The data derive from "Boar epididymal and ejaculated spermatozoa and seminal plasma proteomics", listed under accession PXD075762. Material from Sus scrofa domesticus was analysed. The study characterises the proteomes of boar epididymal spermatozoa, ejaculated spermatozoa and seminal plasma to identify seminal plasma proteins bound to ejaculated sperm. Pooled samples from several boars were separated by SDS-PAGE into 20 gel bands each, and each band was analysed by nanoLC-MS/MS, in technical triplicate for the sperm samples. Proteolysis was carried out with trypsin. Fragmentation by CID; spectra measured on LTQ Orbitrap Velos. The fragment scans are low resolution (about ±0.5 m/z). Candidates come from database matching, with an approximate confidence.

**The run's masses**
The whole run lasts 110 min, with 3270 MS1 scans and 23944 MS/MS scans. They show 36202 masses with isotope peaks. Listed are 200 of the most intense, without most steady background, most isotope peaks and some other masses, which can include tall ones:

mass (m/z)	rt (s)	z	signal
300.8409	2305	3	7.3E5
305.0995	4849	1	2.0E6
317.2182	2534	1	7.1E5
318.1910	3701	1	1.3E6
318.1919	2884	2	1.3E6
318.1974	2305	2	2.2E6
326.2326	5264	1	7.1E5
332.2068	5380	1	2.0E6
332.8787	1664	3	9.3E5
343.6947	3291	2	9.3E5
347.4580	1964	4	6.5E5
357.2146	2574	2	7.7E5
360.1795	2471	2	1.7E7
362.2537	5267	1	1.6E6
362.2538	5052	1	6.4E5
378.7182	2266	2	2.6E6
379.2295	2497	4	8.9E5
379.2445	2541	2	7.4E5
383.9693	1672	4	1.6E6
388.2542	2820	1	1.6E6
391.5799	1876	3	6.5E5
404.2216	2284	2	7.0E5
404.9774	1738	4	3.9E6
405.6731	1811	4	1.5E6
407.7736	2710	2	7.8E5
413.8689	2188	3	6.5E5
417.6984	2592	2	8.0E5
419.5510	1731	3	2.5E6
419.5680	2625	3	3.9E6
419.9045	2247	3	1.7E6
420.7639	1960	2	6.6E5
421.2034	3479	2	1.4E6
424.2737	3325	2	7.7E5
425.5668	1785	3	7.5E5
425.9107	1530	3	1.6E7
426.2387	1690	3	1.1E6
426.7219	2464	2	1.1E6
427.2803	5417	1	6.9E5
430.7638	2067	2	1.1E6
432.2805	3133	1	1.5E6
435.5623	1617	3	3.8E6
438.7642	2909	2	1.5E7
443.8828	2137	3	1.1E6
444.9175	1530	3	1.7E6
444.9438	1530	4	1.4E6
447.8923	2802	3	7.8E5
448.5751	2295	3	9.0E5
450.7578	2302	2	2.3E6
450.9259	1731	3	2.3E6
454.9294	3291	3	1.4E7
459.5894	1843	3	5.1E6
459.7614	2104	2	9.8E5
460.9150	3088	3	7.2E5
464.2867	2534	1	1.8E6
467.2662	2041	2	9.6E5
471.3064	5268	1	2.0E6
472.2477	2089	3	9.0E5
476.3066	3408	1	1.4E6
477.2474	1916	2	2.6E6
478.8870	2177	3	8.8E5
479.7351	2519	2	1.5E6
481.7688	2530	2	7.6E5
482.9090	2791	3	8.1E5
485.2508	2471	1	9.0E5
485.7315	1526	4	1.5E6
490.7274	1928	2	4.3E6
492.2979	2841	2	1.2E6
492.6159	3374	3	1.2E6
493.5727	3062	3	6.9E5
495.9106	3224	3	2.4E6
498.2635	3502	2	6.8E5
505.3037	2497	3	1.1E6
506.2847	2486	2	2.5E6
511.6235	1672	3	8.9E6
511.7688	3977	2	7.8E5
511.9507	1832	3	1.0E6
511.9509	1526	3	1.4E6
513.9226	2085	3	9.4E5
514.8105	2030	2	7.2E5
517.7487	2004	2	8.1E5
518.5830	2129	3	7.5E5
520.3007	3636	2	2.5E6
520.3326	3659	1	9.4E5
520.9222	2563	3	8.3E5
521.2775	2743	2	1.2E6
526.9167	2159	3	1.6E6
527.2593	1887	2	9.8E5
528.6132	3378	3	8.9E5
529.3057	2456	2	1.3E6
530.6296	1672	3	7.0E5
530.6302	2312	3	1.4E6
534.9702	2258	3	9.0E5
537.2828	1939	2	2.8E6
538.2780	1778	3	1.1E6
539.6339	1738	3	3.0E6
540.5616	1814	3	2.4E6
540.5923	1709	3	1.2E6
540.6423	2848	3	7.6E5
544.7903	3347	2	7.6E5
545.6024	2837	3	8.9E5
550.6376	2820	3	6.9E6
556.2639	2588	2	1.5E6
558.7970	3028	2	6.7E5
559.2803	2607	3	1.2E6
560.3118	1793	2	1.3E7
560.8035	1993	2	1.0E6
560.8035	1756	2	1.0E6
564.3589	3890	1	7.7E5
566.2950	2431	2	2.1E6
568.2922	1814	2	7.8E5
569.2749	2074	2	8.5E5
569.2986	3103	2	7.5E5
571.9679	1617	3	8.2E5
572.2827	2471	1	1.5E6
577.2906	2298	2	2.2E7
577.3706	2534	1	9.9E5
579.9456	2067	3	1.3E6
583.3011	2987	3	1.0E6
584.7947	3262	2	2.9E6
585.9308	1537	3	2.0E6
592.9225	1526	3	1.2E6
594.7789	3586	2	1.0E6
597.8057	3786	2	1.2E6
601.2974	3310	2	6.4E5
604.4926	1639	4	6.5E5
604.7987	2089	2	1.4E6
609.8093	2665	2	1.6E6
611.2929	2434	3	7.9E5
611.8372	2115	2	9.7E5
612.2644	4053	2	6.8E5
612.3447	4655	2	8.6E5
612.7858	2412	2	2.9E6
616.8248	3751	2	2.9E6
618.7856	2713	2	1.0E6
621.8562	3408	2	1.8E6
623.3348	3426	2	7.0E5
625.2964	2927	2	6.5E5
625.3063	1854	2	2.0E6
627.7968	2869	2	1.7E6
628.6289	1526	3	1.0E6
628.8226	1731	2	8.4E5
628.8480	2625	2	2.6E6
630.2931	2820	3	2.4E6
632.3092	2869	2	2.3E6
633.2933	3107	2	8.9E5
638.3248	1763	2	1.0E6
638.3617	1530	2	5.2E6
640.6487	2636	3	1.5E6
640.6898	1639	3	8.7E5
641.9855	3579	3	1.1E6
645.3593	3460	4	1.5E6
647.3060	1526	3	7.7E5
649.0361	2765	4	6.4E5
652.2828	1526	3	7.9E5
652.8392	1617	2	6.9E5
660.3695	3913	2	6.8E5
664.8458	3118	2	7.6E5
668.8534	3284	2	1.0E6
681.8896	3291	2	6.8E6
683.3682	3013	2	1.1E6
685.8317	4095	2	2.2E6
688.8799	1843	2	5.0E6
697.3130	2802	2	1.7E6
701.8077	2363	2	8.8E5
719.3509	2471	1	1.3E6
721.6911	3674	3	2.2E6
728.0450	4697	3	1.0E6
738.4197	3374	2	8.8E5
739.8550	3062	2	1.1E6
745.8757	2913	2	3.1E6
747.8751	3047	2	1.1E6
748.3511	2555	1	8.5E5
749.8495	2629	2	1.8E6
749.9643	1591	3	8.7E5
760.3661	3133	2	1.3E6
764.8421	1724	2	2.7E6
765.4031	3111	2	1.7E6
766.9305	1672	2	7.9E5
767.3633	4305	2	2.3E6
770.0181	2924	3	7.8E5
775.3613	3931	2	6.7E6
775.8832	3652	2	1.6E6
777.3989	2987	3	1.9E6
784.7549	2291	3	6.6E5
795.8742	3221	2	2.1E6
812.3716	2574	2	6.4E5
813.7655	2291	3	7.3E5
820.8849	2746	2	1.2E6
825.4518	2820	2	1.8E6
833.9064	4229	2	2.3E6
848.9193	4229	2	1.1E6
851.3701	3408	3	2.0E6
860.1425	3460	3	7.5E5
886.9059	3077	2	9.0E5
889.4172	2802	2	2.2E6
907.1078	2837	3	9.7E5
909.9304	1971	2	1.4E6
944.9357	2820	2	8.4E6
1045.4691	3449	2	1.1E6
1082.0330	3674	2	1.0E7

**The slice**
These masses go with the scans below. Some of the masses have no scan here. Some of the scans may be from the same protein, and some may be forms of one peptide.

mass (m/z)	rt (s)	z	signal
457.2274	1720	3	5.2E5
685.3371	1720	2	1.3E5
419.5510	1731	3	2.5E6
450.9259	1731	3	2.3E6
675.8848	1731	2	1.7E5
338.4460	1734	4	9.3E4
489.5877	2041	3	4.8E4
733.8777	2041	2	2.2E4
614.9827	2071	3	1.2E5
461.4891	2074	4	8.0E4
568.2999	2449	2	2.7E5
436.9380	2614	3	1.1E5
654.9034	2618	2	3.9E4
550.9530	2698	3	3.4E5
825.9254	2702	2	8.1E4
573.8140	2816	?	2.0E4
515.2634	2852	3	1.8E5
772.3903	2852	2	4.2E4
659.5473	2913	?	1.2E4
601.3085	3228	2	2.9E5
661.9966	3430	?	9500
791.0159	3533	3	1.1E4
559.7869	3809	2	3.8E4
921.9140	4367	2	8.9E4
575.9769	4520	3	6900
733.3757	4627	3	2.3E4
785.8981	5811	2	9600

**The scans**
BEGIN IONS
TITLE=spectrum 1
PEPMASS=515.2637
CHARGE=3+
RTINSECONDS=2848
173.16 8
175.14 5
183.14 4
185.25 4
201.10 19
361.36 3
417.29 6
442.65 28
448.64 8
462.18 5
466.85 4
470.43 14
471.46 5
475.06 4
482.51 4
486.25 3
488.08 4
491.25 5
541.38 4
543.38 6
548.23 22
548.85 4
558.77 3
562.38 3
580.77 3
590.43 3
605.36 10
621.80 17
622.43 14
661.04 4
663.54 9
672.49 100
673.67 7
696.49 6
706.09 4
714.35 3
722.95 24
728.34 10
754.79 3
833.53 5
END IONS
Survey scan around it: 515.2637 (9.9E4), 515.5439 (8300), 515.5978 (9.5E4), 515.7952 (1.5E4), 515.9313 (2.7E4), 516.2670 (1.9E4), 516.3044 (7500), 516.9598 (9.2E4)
Interpreted peaks: 672.49 = y12++, 722.95 = y13++, 548.23 = y10++, 201.10 = b2, 621.80 = y11++, 728.34 = y7-H2O, 663.54 = y12-H2O++, 448.64 = y12+++, 173.16 = a2, 417.29 = y8++, 175.14 = y1, 833.53 = y8, 183.14 = b2-H2O, 590.43 = y5, 361.36 = y3
Plausible peptides: {"VTTFDFSGVTKADR": 0.99}

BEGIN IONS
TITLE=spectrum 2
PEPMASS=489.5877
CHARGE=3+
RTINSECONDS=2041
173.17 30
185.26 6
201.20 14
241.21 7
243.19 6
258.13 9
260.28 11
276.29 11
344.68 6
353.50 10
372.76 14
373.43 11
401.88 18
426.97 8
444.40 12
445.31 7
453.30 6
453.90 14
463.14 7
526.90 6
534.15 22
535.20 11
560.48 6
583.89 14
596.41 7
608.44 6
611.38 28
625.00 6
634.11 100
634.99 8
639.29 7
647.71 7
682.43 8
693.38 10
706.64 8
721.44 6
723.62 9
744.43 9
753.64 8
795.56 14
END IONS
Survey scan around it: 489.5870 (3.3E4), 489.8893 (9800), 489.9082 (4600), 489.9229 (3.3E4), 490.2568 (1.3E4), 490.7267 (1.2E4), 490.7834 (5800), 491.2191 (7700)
Interpreted peaks: 634.11 = y11++, 173.17 = a2, 534.15 = y4, 401.88 = b8-H2O++, 372.76 = y6++, 201.20 = b2, 276.29 = y2, 353.50 = b7-H2O++, 744.43 = y6, 723.62 = b7, 258.13 = y2-H2O, 596.41 = b11++, 526.90 = y9++, 625.00 = y11-H2O++
Plausible peptides: {"SLTLHGNPIEEEK": 0.99}

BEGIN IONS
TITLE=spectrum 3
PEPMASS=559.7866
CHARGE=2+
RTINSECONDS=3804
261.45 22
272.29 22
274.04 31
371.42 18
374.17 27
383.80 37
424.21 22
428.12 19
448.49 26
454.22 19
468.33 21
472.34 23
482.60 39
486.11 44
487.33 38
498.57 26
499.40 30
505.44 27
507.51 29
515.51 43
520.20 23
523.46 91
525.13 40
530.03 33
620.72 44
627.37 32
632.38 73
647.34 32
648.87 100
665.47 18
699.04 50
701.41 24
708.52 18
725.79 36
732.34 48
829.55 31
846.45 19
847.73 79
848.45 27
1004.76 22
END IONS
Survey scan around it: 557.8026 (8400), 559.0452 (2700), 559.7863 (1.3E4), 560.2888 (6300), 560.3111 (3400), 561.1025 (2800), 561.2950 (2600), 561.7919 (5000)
Interpreted peaks: 632.38 = y5, 647.34 = b5, 374.17 = b3, 472.34 = y4, 272.29 = y2, 371.42 = y3
Plausible peptides: {"[-17.0265]-QYVLC[+57.0215]TVPR": 0.99}

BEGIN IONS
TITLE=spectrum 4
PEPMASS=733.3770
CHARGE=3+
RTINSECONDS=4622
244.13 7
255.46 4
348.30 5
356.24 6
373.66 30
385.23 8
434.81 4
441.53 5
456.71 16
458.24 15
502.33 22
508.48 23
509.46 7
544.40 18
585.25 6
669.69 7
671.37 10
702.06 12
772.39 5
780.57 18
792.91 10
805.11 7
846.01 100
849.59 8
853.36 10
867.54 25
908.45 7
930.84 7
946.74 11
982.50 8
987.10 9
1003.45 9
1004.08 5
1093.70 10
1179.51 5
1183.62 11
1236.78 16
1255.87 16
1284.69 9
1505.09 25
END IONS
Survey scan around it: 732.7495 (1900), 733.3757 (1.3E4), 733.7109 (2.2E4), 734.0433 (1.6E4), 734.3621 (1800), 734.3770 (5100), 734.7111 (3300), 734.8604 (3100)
Interpreted peaks: no assignments
Plausible peptides: unidentified

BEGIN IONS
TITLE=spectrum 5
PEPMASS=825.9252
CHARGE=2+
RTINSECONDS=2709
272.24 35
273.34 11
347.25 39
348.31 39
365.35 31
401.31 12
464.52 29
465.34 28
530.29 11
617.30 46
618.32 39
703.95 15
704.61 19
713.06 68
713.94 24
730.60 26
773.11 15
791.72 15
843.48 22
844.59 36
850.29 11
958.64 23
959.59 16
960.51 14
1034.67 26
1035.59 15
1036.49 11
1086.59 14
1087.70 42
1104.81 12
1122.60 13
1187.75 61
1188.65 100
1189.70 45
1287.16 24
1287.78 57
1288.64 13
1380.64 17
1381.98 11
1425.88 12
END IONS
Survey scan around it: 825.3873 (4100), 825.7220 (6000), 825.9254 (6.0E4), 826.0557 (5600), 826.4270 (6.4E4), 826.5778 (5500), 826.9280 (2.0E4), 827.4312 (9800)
Interpreted peaks: 1187.75 = y10, 617.30 = y5, 348.31 = b3-NH3, 347.25 = b3-H2O, 272.24 = y2, 365.35 = b3, 464.52 = b4, 730.60 = y6, 1034.67 = b9, 958.64 = y8, 843.48 = y7, 959.59 = y8 M+1, 1035.59 = b9 M+1, 1086.59 = y9, 401.31 = y3, 1104.81 = b10-NH3, 530.29 = y4
Plausible peptides: {"NIHVTQDLLSEEPR": 0.99}

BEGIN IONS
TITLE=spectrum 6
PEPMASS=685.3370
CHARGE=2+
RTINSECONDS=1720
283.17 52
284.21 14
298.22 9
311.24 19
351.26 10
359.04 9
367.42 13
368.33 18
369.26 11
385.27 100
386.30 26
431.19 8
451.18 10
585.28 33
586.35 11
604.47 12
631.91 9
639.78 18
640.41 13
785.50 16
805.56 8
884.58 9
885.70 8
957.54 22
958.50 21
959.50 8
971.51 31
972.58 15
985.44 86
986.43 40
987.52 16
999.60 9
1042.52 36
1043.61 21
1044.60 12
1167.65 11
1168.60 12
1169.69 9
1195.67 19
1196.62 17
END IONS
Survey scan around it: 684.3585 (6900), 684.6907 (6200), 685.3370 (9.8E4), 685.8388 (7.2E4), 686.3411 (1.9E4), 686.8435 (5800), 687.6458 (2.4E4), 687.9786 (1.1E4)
Interpreted peaks: 385.27 = y3, 985.44 = b8, 283.17 = a2, 986.43 = b8 M+1, 1042.52 = y9-NH3, 585.28 = y5, 971.51 = y8-NH3, 386.30 = y3 M+1, 1043.61 = y9-NH3 M+1, 1195.67 = b10, 311.24 = b2, 368.33 = y3-NH3, 1196.62 = b10 M+1, 785.50 = b6, 972.58 = y8-NH3 M+1, 367.42 = y3-H2O, 586.35 = y5 M+1, 1167.65 = a10, 451.18 = b4-H2O, 884.58 = y7-NH3
Plausible peptides: {"YFASC[+57.0215]RAEPLR": 0.99}

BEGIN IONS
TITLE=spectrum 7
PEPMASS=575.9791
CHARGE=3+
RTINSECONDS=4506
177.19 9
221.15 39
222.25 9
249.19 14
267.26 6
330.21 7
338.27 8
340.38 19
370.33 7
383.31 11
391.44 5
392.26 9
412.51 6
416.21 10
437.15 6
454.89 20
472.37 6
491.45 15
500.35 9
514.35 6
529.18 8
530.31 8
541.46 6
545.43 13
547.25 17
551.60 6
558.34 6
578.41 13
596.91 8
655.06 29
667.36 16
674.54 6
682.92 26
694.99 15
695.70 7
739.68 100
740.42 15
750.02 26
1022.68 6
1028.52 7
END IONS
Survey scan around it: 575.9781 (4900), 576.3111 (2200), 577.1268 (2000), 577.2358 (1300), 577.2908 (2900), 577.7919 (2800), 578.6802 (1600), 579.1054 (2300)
Interpreted peaks: no assignments
Plausible peptides: no reliable match

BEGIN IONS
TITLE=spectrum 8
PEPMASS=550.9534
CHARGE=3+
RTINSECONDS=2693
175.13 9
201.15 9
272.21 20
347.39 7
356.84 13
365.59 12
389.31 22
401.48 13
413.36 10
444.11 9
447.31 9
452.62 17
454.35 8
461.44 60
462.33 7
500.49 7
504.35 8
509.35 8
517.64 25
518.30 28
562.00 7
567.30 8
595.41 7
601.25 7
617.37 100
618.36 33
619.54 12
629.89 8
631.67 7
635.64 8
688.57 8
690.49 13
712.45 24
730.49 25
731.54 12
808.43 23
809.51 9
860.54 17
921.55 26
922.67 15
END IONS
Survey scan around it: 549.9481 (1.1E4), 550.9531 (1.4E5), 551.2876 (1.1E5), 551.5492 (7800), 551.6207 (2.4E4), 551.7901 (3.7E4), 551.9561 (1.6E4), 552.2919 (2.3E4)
The same neutral mass as scan 5, in a different charge state and at about the same time. The peaks in common include that scan's y2, y5 and y6.
Interpreted peaks: 617.37 = y5, 461.44 = b8++, 618.36 = y5 M+1, 921.55 = b8, 730.49 = y6, 712.45 = y12++ or y6-H2O, 808.43 = b7, 272.21 = y2, 922.67 = b8 M+1, 690.49 = b12++, 731.54 = y6 M+1, 413.36 = y7-H2O++, 447.31 = b4-NH3, 809.51 = b7 M+1, 201.15 = y3++, 175.13 = y1
Plausible peptides: {"NIHVTQDLLSEEPR": 0.99}

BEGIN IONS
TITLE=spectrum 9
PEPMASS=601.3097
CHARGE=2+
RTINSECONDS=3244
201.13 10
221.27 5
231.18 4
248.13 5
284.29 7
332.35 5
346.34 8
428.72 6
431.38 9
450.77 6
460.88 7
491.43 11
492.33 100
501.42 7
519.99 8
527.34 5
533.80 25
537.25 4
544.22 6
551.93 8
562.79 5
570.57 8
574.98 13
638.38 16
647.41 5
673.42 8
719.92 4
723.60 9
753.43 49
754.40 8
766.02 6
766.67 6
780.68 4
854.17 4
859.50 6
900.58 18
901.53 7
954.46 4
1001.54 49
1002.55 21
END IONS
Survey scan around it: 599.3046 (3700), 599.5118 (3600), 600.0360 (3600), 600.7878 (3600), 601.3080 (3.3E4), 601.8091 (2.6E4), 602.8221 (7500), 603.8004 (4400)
Against scan 1, this peptide measures about 342.16 Da lighter. Shared peaks include scan 1's b2. Moved by the same mass, divided by the ion's charge: scan 1's y5 to 248.13 (y2 here), y8 to 491.43 (y5 here), y11++ to 450.77 (y8++ here), y12++ to 501.42 (y9++ here), y13++ to 551.93 (y10++ here).
Interpreted peaks: 492.33 = y9-H2O++, 1001.54 = y9, 753.43 = y7, 1002.55 = y9 M+1, 900.58 = y8, 638.38 = y6, 491.43 = y5, 201.13 = b2, 431.38 = b4-H2O, 754.40 = y7 M+1, 551.93 = y10++, 284.29 = b3-H2O, 901.53 = y8 M+1, 501.42 = y9++, 450.77 = y8++, 248.13 = y2, 954.46 = b9, 231.18 = y2-NH3
Plausible peptides: {"VTTFDFSGVTK": 0.99}

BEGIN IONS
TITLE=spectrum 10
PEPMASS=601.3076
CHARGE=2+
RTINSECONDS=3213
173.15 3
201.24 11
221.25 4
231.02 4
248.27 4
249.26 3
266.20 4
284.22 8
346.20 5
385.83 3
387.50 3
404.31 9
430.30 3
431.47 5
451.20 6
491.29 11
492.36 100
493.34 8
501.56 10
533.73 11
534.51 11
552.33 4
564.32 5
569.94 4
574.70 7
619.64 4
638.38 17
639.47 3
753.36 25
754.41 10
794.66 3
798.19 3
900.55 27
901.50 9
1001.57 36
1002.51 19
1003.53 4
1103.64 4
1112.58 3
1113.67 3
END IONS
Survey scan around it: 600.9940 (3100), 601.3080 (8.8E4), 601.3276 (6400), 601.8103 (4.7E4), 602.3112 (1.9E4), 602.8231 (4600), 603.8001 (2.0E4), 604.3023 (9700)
Same precursor as scan 9. The peaks in common include scan 9's b2, y2, y5, y6, y7, y8, y9 and y9++.
Interpreted peaks: 492.36 = y9-H2O++, 1001.57 = y9, 900.55 = y8, 753.36 = y7, 1002.51 = y9 M+1, 638.38 = y6, 201.24 = b2, 491.29 = y5, 754.41 = y7 M+1, 501.56 = y9++, 404.31 = y4, 901.50 = y8 M+1, 284.22 = b3-H2O, 564.32 = b5, 248.27 = y2, 639.47 = y6 M+1, 173.15 = a2
Plausible peptides: {"VTTFDFSGVTK": 0.99}

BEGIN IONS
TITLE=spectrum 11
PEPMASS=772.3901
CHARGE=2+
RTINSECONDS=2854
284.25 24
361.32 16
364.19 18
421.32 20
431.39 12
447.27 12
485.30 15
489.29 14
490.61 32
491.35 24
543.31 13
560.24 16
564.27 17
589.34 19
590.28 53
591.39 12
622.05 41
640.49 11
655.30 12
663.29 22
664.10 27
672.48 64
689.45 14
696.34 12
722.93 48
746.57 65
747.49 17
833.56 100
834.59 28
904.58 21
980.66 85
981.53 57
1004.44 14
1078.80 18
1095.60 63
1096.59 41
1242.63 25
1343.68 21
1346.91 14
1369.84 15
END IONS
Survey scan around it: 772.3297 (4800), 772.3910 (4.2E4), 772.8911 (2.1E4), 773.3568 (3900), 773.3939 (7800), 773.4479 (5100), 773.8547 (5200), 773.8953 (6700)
Same neutral mass as scan 1, at another charge and at about the same time. The peaks in common include that scan's y3, y5, y8, y11++, y12++ and y13++.
Interpreted peaks: 833.56 = y8, 980.66 = y9, 746.57 = y7, 672.48 = y12++, 1095.60 = y10, 981.53 = y9 M+1, 590.28 = y5, 722.93 = y13++, 1096.59 = y10 M+1, 622.05 = y11++, 490.61 = y9++, 834.59 = y8 M+1, 1242.63 = y11, 284.25 = b3-H2O, 1343.68 = y12, 421.32 = a4, 747.49 = y7 M+1, 564.27 = b5, 361.32 = y3, 1369.84 = b13, 689.45 = y6, 489.29 = y4, 591.39 = y5 M+1, 431.39 = b4-H2O
Plausible peptides: {"VTTFDFSGVTKADR": 0.99}

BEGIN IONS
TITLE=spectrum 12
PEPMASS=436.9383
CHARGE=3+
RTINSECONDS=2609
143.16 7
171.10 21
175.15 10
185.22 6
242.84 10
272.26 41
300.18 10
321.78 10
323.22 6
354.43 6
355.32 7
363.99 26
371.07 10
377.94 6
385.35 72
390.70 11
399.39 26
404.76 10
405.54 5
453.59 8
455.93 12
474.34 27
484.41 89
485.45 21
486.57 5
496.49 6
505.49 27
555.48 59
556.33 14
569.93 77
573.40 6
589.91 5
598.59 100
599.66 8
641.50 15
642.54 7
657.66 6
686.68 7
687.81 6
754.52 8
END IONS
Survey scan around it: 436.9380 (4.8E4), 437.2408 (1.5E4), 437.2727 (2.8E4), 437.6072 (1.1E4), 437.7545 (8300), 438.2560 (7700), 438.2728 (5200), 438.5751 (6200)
Interpreted peaks: 598.59 = y11++, 484.41 = y4, 569.93 = y10++, 385.35 = y3, 555.48 = y5, 272.26 = y2, 505.49 = y9++, 485.45 = y4 M+1, 171.10 = b2, 641.50 = b6, 556.33 = y5 M+1, 455.93 = y8++, 242.84 = y4++, 300.18 = b3, 175.15 = y1, 754.52 = b7, 143.16 = a2, 642.54 = b6 M+1, 377.94 = b7++
Plausible peptides: {"LGEVNKLAVLPR": 0.99}

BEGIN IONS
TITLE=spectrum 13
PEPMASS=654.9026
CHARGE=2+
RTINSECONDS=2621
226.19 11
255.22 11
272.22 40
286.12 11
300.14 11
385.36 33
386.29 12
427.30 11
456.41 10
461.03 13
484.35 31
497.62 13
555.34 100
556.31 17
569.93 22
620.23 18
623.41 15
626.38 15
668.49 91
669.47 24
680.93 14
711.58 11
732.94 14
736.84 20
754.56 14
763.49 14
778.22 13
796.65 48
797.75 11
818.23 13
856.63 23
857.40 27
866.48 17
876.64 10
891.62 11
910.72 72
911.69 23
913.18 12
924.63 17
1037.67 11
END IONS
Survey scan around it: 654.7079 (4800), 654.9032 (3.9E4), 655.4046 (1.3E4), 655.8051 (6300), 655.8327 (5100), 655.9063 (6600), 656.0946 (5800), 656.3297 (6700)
Same neutral mass as scan 12, at another charge and at about the same time. Shared peaks include that scan's b3, b7, y3, y4, y5 and y10++.
Interpreted peaks: 555.34 = y5, 668.49 = y6, 910.72 = y8, 796.65 = y7, 272.22 = y2 or a3, 385.36 = y3, 484.35 = y4, 669.47 = y6 M+1, 911.69 = y8 M+1, 569.93 = y10++, 556.31 = y5 M+1, 924.63 = b9, 623.41 = b6-H2O, 754.56 = b7, 386.29 = y3 M+1, 255.22 = y2-NH3, 1037.67 = b10, 797.75 = y7 M+1, 300.14 = b3
Plausible peptides: {"LGEVNKLAVLPR": 0.99}

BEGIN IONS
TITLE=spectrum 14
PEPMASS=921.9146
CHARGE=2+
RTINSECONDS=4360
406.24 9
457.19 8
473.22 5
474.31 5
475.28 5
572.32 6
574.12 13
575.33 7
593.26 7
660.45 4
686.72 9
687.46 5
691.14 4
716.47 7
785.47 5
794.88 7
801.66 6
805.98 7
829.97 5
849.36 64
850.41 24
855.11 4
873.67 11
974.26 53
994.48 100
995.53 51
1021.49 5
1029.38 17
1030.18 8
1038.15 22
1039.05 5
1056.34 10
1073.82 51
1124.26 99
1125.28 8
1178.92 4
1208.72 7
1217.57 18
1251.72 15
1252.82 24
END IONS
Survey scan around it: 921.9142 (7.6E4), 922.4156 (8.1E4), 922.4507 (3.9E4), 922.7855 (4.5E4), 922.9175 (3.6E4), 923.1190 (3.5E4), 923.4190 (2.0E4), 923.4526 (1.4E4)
Interpreted peaks: 994.48 = y8, 849.36 = b7, 995.53 = y8 M+1, 850.41 = b7 M+1, 1251.72 = y10, 574.12 = b5-H2O, 406.24 = b3, 572.32 = y4, 687.46 = y5
Plausible peptides: {"[+42.0106]-M[+15.9949]DTSVQEPPLDYSFR": 0.90}

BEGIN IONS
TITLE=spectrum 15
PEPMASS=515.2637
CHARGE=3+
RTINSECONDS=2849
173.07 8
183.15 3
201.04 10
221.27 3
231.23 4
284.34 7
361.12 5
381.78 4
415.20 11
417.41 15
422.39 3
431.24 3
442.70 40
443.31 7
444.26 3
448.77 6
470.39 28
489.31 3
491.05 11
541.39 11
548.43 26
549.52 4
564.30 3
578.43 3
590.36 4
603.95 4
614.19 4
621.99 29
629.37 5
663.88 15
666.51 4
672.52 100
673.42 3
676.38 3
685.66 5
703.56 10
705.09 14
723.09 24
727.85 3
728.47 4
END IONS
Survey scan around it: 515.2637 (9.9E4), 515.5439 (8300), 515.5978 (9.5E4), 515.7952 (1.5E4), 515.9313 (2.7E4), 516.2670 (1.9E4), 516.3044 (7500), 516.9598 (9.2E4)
Same precursor as scan 1 and at about the same time. The peaks in common include that scan's b2, y3, y5, y8++, y10++, y11++, y12++ and y13++.
Interpreted peaks: 672.52 = y12++, 442.70 = y12-H2O+++, 621.99 = y11++, 548.43 = y10++, 723.09 = y13++, 417.41 = y8++, 491.05 = y9++, 415.20 = y11+++, 201.04 = b2, 173.07 = a2, 361.12 = y3, 590.36 = y5, 489.31 = y4, 183.15 = b2-H2O, 564.30 = b5, 431.24 = b4-H2O
Plausible peptides: {"VTTFDFSGVTKADR": 0.99}

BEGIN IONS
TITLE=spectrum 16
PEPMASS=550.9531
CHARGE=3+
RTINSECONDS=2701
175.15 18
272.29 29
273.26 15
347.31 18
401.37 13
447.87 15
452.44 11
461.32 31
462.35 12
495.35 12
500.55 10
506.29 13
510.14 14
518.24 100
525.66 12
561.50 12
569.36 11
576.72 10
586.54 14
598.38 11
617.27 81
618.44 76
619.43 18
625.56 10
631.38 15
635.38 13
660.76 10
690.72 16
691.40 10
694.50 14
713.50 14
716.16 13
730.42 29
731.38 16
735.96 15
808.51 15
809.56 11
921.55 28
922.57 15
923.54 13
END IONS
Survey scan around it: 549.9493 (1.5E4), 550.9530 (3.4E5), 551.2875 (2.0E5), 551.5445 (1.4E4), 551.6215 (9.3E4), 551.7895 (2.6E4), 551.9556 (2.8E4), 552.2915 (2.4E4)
Same precursor as scan 8 and at about the same time. Shared peaks include that scan's b7, b8, b8++, b12++, y1, y2, y5 and y6.
Interpreted peaks: 518.24 = b9++, 617.27 = y5, 461.32 = b8++, 272.29 = y2, 730.42 = y6, 921.55 = b8, 175.15 = y1, 347.31 = b6++ or b3-H2O, 731.38 = y6 M+1, 690.72 = b12++, 922.57 = b8 M+1, 808.51 = b7, 713.50 = y6-NH3, 401.37 = y3, 561.50 = b10++, 452.44 = b8-H2O++
Plausible peptides: {"NIHVTQDLLSEEPR": 0.99}

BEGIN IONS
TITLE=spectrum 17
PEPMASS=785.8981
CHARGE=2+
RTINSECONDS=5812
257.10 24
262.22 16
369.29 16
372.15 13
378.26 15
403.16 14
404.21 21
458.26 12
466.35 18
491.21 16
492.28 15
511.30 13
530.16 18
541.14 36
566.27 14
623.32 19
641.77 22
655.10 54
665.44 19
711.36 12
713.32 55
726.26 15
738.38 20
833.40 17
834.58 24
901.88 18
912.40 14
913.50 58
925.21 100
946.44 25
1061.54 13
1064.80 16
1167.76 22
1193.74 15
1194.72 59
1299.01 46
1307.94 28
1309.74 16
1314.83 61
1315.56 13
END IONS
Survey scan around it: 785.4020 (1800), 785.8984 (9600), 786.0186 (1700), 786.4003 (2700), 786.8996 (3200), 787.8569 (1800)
Interpreted peaks: no assignments
Plausible peptides: no confident match

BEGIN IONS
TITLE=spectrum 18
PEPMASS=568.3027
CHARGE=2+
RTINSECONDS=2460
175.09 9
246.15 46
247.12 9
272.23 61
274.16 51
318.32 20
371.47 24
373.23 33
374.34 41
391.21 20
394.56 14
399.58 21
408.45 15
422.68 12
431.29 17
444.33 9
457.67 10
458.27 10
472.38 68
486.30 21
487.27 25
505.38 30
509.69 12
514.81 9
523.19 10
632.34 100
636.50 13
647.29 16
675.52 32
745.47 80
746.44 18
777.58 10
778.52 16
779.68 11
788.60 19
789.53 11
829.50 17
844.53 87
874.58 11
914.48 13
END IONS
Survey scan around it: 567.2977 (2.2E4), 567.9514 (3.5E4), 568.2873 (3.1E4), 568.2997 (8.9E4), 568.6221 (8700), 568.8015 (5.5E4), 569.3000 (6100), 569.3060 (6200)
Against scan 3, the neutral mass is about 17.03 Da heavier. Recurring here: scan 3's y2, y4 and y5. Shifted by that mass: that scan's b3 to 391.21.
Interpreted peaks: 632.34 = y5, 844.53 = y7, 745.47 = y6, 472.38 = y4, 272.23 = y2, 274.16 = b2-H2O, 373.23 = b3-H2O or y6++, 487.27 = b4-NH3, 486.30 = b4-H2O, 391.21 = b3, 746.44 = y6 M+1, 647.29 = b5-NH3, 175.09 = y1
Plausible peptides: {"QYVLC[+57.0215]TVPR": 0.99}

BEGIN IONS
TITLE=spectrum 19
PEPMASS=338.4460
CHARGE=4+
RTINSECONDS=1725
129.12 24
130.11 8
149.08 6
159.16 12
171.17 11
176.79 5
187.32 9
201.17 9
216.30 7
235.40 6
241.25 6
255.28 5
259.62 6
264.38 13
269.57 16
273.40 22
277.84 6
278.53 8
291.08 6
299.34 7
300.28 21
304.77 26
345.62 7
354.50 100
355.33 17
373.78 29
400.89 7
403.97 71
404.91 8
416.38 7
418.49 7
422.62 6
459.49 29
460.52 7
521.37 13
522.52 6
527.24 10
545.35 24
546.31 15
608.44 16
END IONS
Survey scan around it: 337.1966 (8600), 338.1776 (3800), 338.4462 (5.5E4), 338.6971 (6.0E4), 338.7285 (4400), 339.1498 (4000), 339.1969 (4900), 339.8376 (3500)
Interpreted peaks: 354.50 = y6++, 403.97 = y7++, 459.49 = y8-H2O++, 304.77 = y5++, 545.35 = b5, 129.12 = y1-H2O, 273.40 = b5++, 608.44 = y5, 521.37 = y4, 527.24 = b5-H2O, 216.30 = b2, 522.52 = y4 M+1
Plausible peptides: {"SKAEEVVSFVKK": 0.99}

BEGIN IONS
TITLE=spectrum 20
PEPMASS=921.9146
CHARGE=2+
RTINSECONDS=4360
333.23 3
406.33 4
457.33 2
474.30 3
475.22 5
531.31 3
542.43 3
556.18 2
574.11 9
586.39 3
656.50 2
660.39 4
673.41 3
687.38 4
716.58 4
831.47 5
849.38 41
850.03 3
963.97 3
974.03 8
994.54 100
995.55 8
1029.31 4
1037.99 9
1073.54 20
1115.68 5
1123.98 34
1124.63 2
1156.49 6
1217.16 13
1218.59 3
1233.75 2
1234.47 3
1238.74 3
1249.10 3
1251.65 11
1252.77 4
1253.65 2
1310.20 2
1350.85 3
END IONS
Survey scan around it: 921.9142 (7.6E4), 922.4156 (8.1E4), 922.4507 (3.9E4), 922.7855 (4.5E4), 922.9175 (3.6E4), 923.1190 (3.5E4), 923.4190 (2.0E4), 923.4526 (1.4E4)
The same precursor as scan 14 and at about the same time. Recurring here: scan 14's b3, b7, y5, y8 and y10.
Interpreted peaks: 994.54 = y8, 849.38 = b7, 1123.98 = y9, 1251.65 = y10, 574.11 = b5-H2O, 995.55 = y8 M+1, 1156.49 = b10, 475.22 = b4-H2O, 831.47 = b7-H2O, 1252.77 = y10 M+1, 687.38 = y5, 406.33 = b3, 1350.85 = y11, 1233.75 = y10-H2O
Plausible peptides: {"[+42.0106]-M[+15.9949]DTSVQEPPLDYSFR": 0.90}

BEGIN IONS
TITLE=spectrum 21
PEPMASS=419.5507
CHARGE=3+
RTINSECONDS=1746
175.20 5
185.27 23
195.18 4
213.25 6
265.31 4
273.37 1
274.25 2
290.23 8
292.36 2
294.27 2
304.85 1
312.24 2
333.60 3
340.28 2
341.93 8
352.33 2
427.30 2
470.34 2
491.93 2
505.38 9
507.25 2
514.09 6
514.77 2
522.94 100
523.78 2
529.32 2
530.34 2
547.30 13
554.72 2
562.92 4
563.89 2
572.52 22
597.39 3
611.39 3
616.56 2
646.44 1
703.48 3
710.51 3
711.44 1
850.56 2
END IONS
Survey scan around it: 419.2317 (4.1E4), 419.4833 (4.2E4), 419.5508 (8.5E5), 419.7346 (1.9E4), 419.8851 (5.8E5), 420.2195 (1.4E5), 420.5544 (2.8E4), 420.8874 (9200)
Interpreted peaks: no assignments
Plausible peptides: no reliable match

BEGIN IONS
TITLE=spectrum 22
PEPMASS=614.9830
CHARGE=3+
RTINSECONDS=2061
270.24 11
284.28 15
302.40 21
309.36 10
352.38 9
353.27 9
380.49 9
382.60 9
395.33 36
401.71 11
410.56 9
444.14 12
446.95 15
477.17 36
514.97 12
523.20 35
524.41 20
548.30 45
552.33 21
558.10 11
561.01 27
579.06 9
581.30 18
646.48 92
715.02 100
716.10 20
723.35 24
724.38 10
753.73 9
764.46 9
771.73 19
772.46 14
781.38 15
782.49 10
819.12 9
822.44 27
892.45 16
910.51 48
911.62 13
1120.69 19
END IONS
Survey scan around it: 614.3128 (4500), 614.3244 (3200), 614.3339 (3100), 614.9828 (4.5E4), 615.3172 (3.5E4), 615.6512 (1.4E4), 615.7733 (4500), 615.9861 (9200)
Relative to scan 2, this peptide measures about 376.19 Da heavier. Recurring here: scan 2's b7. Shifted by that mass, divided by the ion's charge: scan 2's y4 to 910.51 (y7 here), y6 to 1120.69 (y9 here), y6++ to 561.01 (y9++ here), y9++ to 715.02 (y12++ here).
Interpreted peaks: 715.02 = y12++, 646.48 = y11++, 910.51 = y7, 548.30 = y14+++, 395.33 = y3, 477.17 = y12+++, 523.20 = y4, 561.01 = y9++, 723.35 = b7, 552.33 = b5, 302.40 = b3, 1120.69 = y9, 771.73 = y13++, 892.45 = y7-H2O, 781.38 = y6, 284.28 = b3-H2O, 911.62 = y7 M+1, 514.97 = y13+++, 401.71 = b8-H2O++, 724.38 = b7 M+1, 753.73 = b14++, 764.46 = y6-NH3
Plausible peptides: {"SLTLHGNPIEEEKGYR": 0.99}

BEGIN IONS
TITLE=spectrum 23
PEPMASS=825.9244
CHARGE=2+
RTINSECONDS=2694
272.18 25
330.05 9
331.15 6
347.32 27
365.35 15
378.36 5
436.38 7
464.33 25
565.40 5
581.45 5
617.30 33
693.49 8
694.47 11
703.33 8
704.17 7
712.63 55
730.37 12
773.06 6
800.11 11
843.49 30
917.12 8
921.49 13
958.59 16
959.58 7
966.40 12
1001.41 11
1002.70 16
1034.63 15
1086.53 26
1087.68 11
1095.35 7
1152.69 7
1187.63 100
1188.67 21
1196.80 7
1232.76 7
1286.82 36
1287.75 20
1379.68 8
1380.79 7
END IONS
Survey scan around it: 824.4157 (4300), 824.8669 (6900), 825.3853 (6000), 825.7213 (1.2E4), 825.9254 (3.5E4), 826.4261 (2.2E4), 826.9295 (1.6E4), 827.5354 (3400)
Same precursor as scan 5 and at about the same time. Recurring here: scan 5's b9, y2, y5, y6, y7, y8, y9 and y10.
Interpreted peaks: 1187.63 = y10, 712.63 = y12++, 1286.82 = y11, 617.30 = y5, 843.49 = y7, 347.32 = b3-H2O, 1086.53 = y9, 464.33 = b4, 272.18 = y2, 1188.67 = y10 M+1, 1287.75 = y11 M+1, 958.59 = y8, 1034.63 = b9, 365.35 = b3, 921.49 = b8, 730.37 = y6, 1087.68 = y9 M+1, 693.49 = b6, 1379.68 = b12, 436.38 = a4, 1380.79 = b12 M+1, 1232.76 = b11-H2O, 959.58 = y8 M+1, 565.40 = b5
Plausible peptides: {"NIHVTQDLLSEEPR": 0.99}

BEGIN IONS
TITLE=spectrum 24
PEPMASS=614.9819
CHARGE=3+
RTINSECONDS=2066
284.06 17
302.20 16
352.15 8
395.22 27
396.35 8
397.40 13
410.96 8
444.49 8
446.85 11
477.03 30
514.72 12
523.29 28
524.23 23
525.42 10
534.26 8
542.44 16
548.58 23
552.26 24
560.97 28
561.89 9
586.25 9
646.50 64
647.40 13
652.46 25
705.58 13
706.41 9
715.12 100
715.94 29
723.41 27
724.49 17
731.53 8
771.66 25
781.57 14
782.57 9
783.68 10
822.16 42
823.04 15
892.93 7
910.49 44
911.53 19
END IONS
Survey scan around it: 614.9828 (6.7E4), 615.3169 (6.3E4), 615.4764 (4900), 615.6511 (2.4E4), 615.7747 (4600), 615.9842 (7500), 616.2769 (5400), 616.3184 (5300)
Same precursor as scan 22 and at about the same time. Recurring here: that scan's y7, y9++, y11++, y12++, y12+++, y13++, y13+++ and y14+++.
Interpreted peaks: 715.12 = y12++, 646.50 = y11++, 910.49 = y7, 822.16 = y14++, 477.03 = y12+++, 560.97 = y9++, 523.29 = y4, 723.41 = b7, 395.22 = y3, 771.66 = y13++, 652.46 = y5, 548.58 = y14+++, 911.53 = y7 M+1, 724.49 = b7 M+1, 302.20 = b3, 514.72 = y13+++, 586.25 = y15+++, 410.96 = b8++, 396.35 = y3 M+1, 534.26 = b5-H2O
Plausible peptides: {"SLTLHGNPIEEEKGYR": 0.99}

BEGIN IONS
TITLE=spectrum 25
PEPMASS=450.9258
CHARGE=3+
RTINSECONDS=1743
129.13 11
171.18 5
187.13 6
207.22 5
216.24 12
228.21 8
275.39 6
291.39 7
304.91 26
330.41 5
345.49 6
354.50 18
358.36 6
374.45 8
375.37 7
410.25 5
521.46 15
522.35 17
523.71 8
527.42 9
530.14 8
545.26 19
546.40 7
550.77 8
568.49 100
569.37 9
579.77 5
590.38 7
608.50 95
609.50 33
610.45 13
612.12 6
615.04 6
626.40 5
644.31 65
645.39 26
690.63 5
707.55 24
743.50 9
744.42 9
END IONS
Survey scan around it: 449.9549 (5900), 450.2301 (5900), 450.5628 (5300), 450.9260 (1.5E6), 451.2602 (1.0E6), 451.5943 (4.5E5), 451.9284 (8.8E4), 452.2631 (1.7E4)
The same neutral mass as scan 19, at another charge and at about the same time. Recurring here: scan 19's b2, b5, y4, y5, y5++ and y6++.
Interpreted peaks: 568.49 = y10++, 608.50 = y5, 644.31 = b6, 609.50 = y5 M+1, 304.91 = y5++, 645.39 = b6 M+1, 707.55 = y6, 545.26 = b5, 354.50 = y6++, 521.46 = y4, 216.24 = b2, 743.50 = b7, 527.42 = b5-H2O, 374.45 = y3, 590.38 = y5-H2O, 546.40 = b5 M+1, 345.49 = y6-H2O++, 275.39 = y2, 626.40 = b6-H2O
Plausible peptides: {"SKAEEVVSFVKK": 0.99}

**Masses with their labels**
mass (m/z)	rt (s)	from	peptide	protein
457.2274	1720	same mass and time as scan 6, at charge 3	YFASC[+57.0215]RAEPLR	FUNDC2
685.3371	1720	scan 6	YFASC[+57.0215]RAEPLR	FUNDC2
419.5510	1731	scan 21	unknown	-
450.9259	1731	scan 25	SKAEEVVSFVKK	FUNDC2
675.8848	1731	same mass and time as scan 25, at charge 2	SKAEEVVSFVKK	FUNDC2
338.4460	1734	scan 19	SKAEEVVSFVKK	FUNDC2
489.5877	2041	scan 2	SLTLHGNPIEEEK	LRRC51
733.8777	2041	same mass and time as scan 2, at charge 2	SLTLHGNPIEEEK	LRRC51
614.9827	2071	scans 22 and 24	SLTLHGNPIEEEKGYR	LRRC51
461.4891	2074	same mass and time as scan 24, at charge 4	SLTLHGNPIEEEKGYR	LRRC51
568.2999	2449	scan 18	QYVLC[+57.0215]TVPR	LRRC51
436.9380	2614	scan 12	LGEVNKLAVLPR	LRRC51
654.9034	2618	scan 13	LGEVNKLAVLPR	LRRC51
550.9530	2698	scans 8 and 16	NIHVTQDLLSEEPR	LRRC51
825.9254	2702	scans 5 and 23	NIHVTQDLLSEEPR	LRRC51
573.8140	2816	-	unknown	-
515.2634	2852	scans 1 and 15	VTTFDFSGVTKADR	LRRC51
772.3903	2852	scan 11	VTTFDFSGVTKADR	LRRC51
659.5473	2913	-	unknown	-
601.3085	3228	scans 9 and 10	VTTFDFSGVTK	LRRC51
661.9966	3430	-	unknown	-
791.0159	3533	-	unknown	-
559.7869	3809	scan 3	[-17.0265]-QYVLC[+57.0215]TVPR	LRRC51
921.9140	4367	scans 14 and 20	[+42.0106]-M[+15.9949]DTSVQEPPLDYSFR	LRRC51
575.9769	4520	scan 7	unknown	-
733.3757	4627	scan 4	unknown	-
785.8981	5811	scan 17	unknown	-

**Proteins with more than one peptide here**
- Scans 1, 2, 3, 5, 8, 9, 10, 11, 12, 13, 14, 15, 16, 18, 20, 22, 23 and 24: 8 peptides of Leucine-rich repeat-containing protein 51 (LRRC51, A0A8D0W330). These scans cover residues 7-35, 117-128 and 131-169 of its 193 residues.
- Scans 6, 19 and 25: 2 peptides of FUN14 domain-containing protein 2 (FUNDC2, Q864V5). These scans cover residues 19-29 and 160-171 of its 189 residues.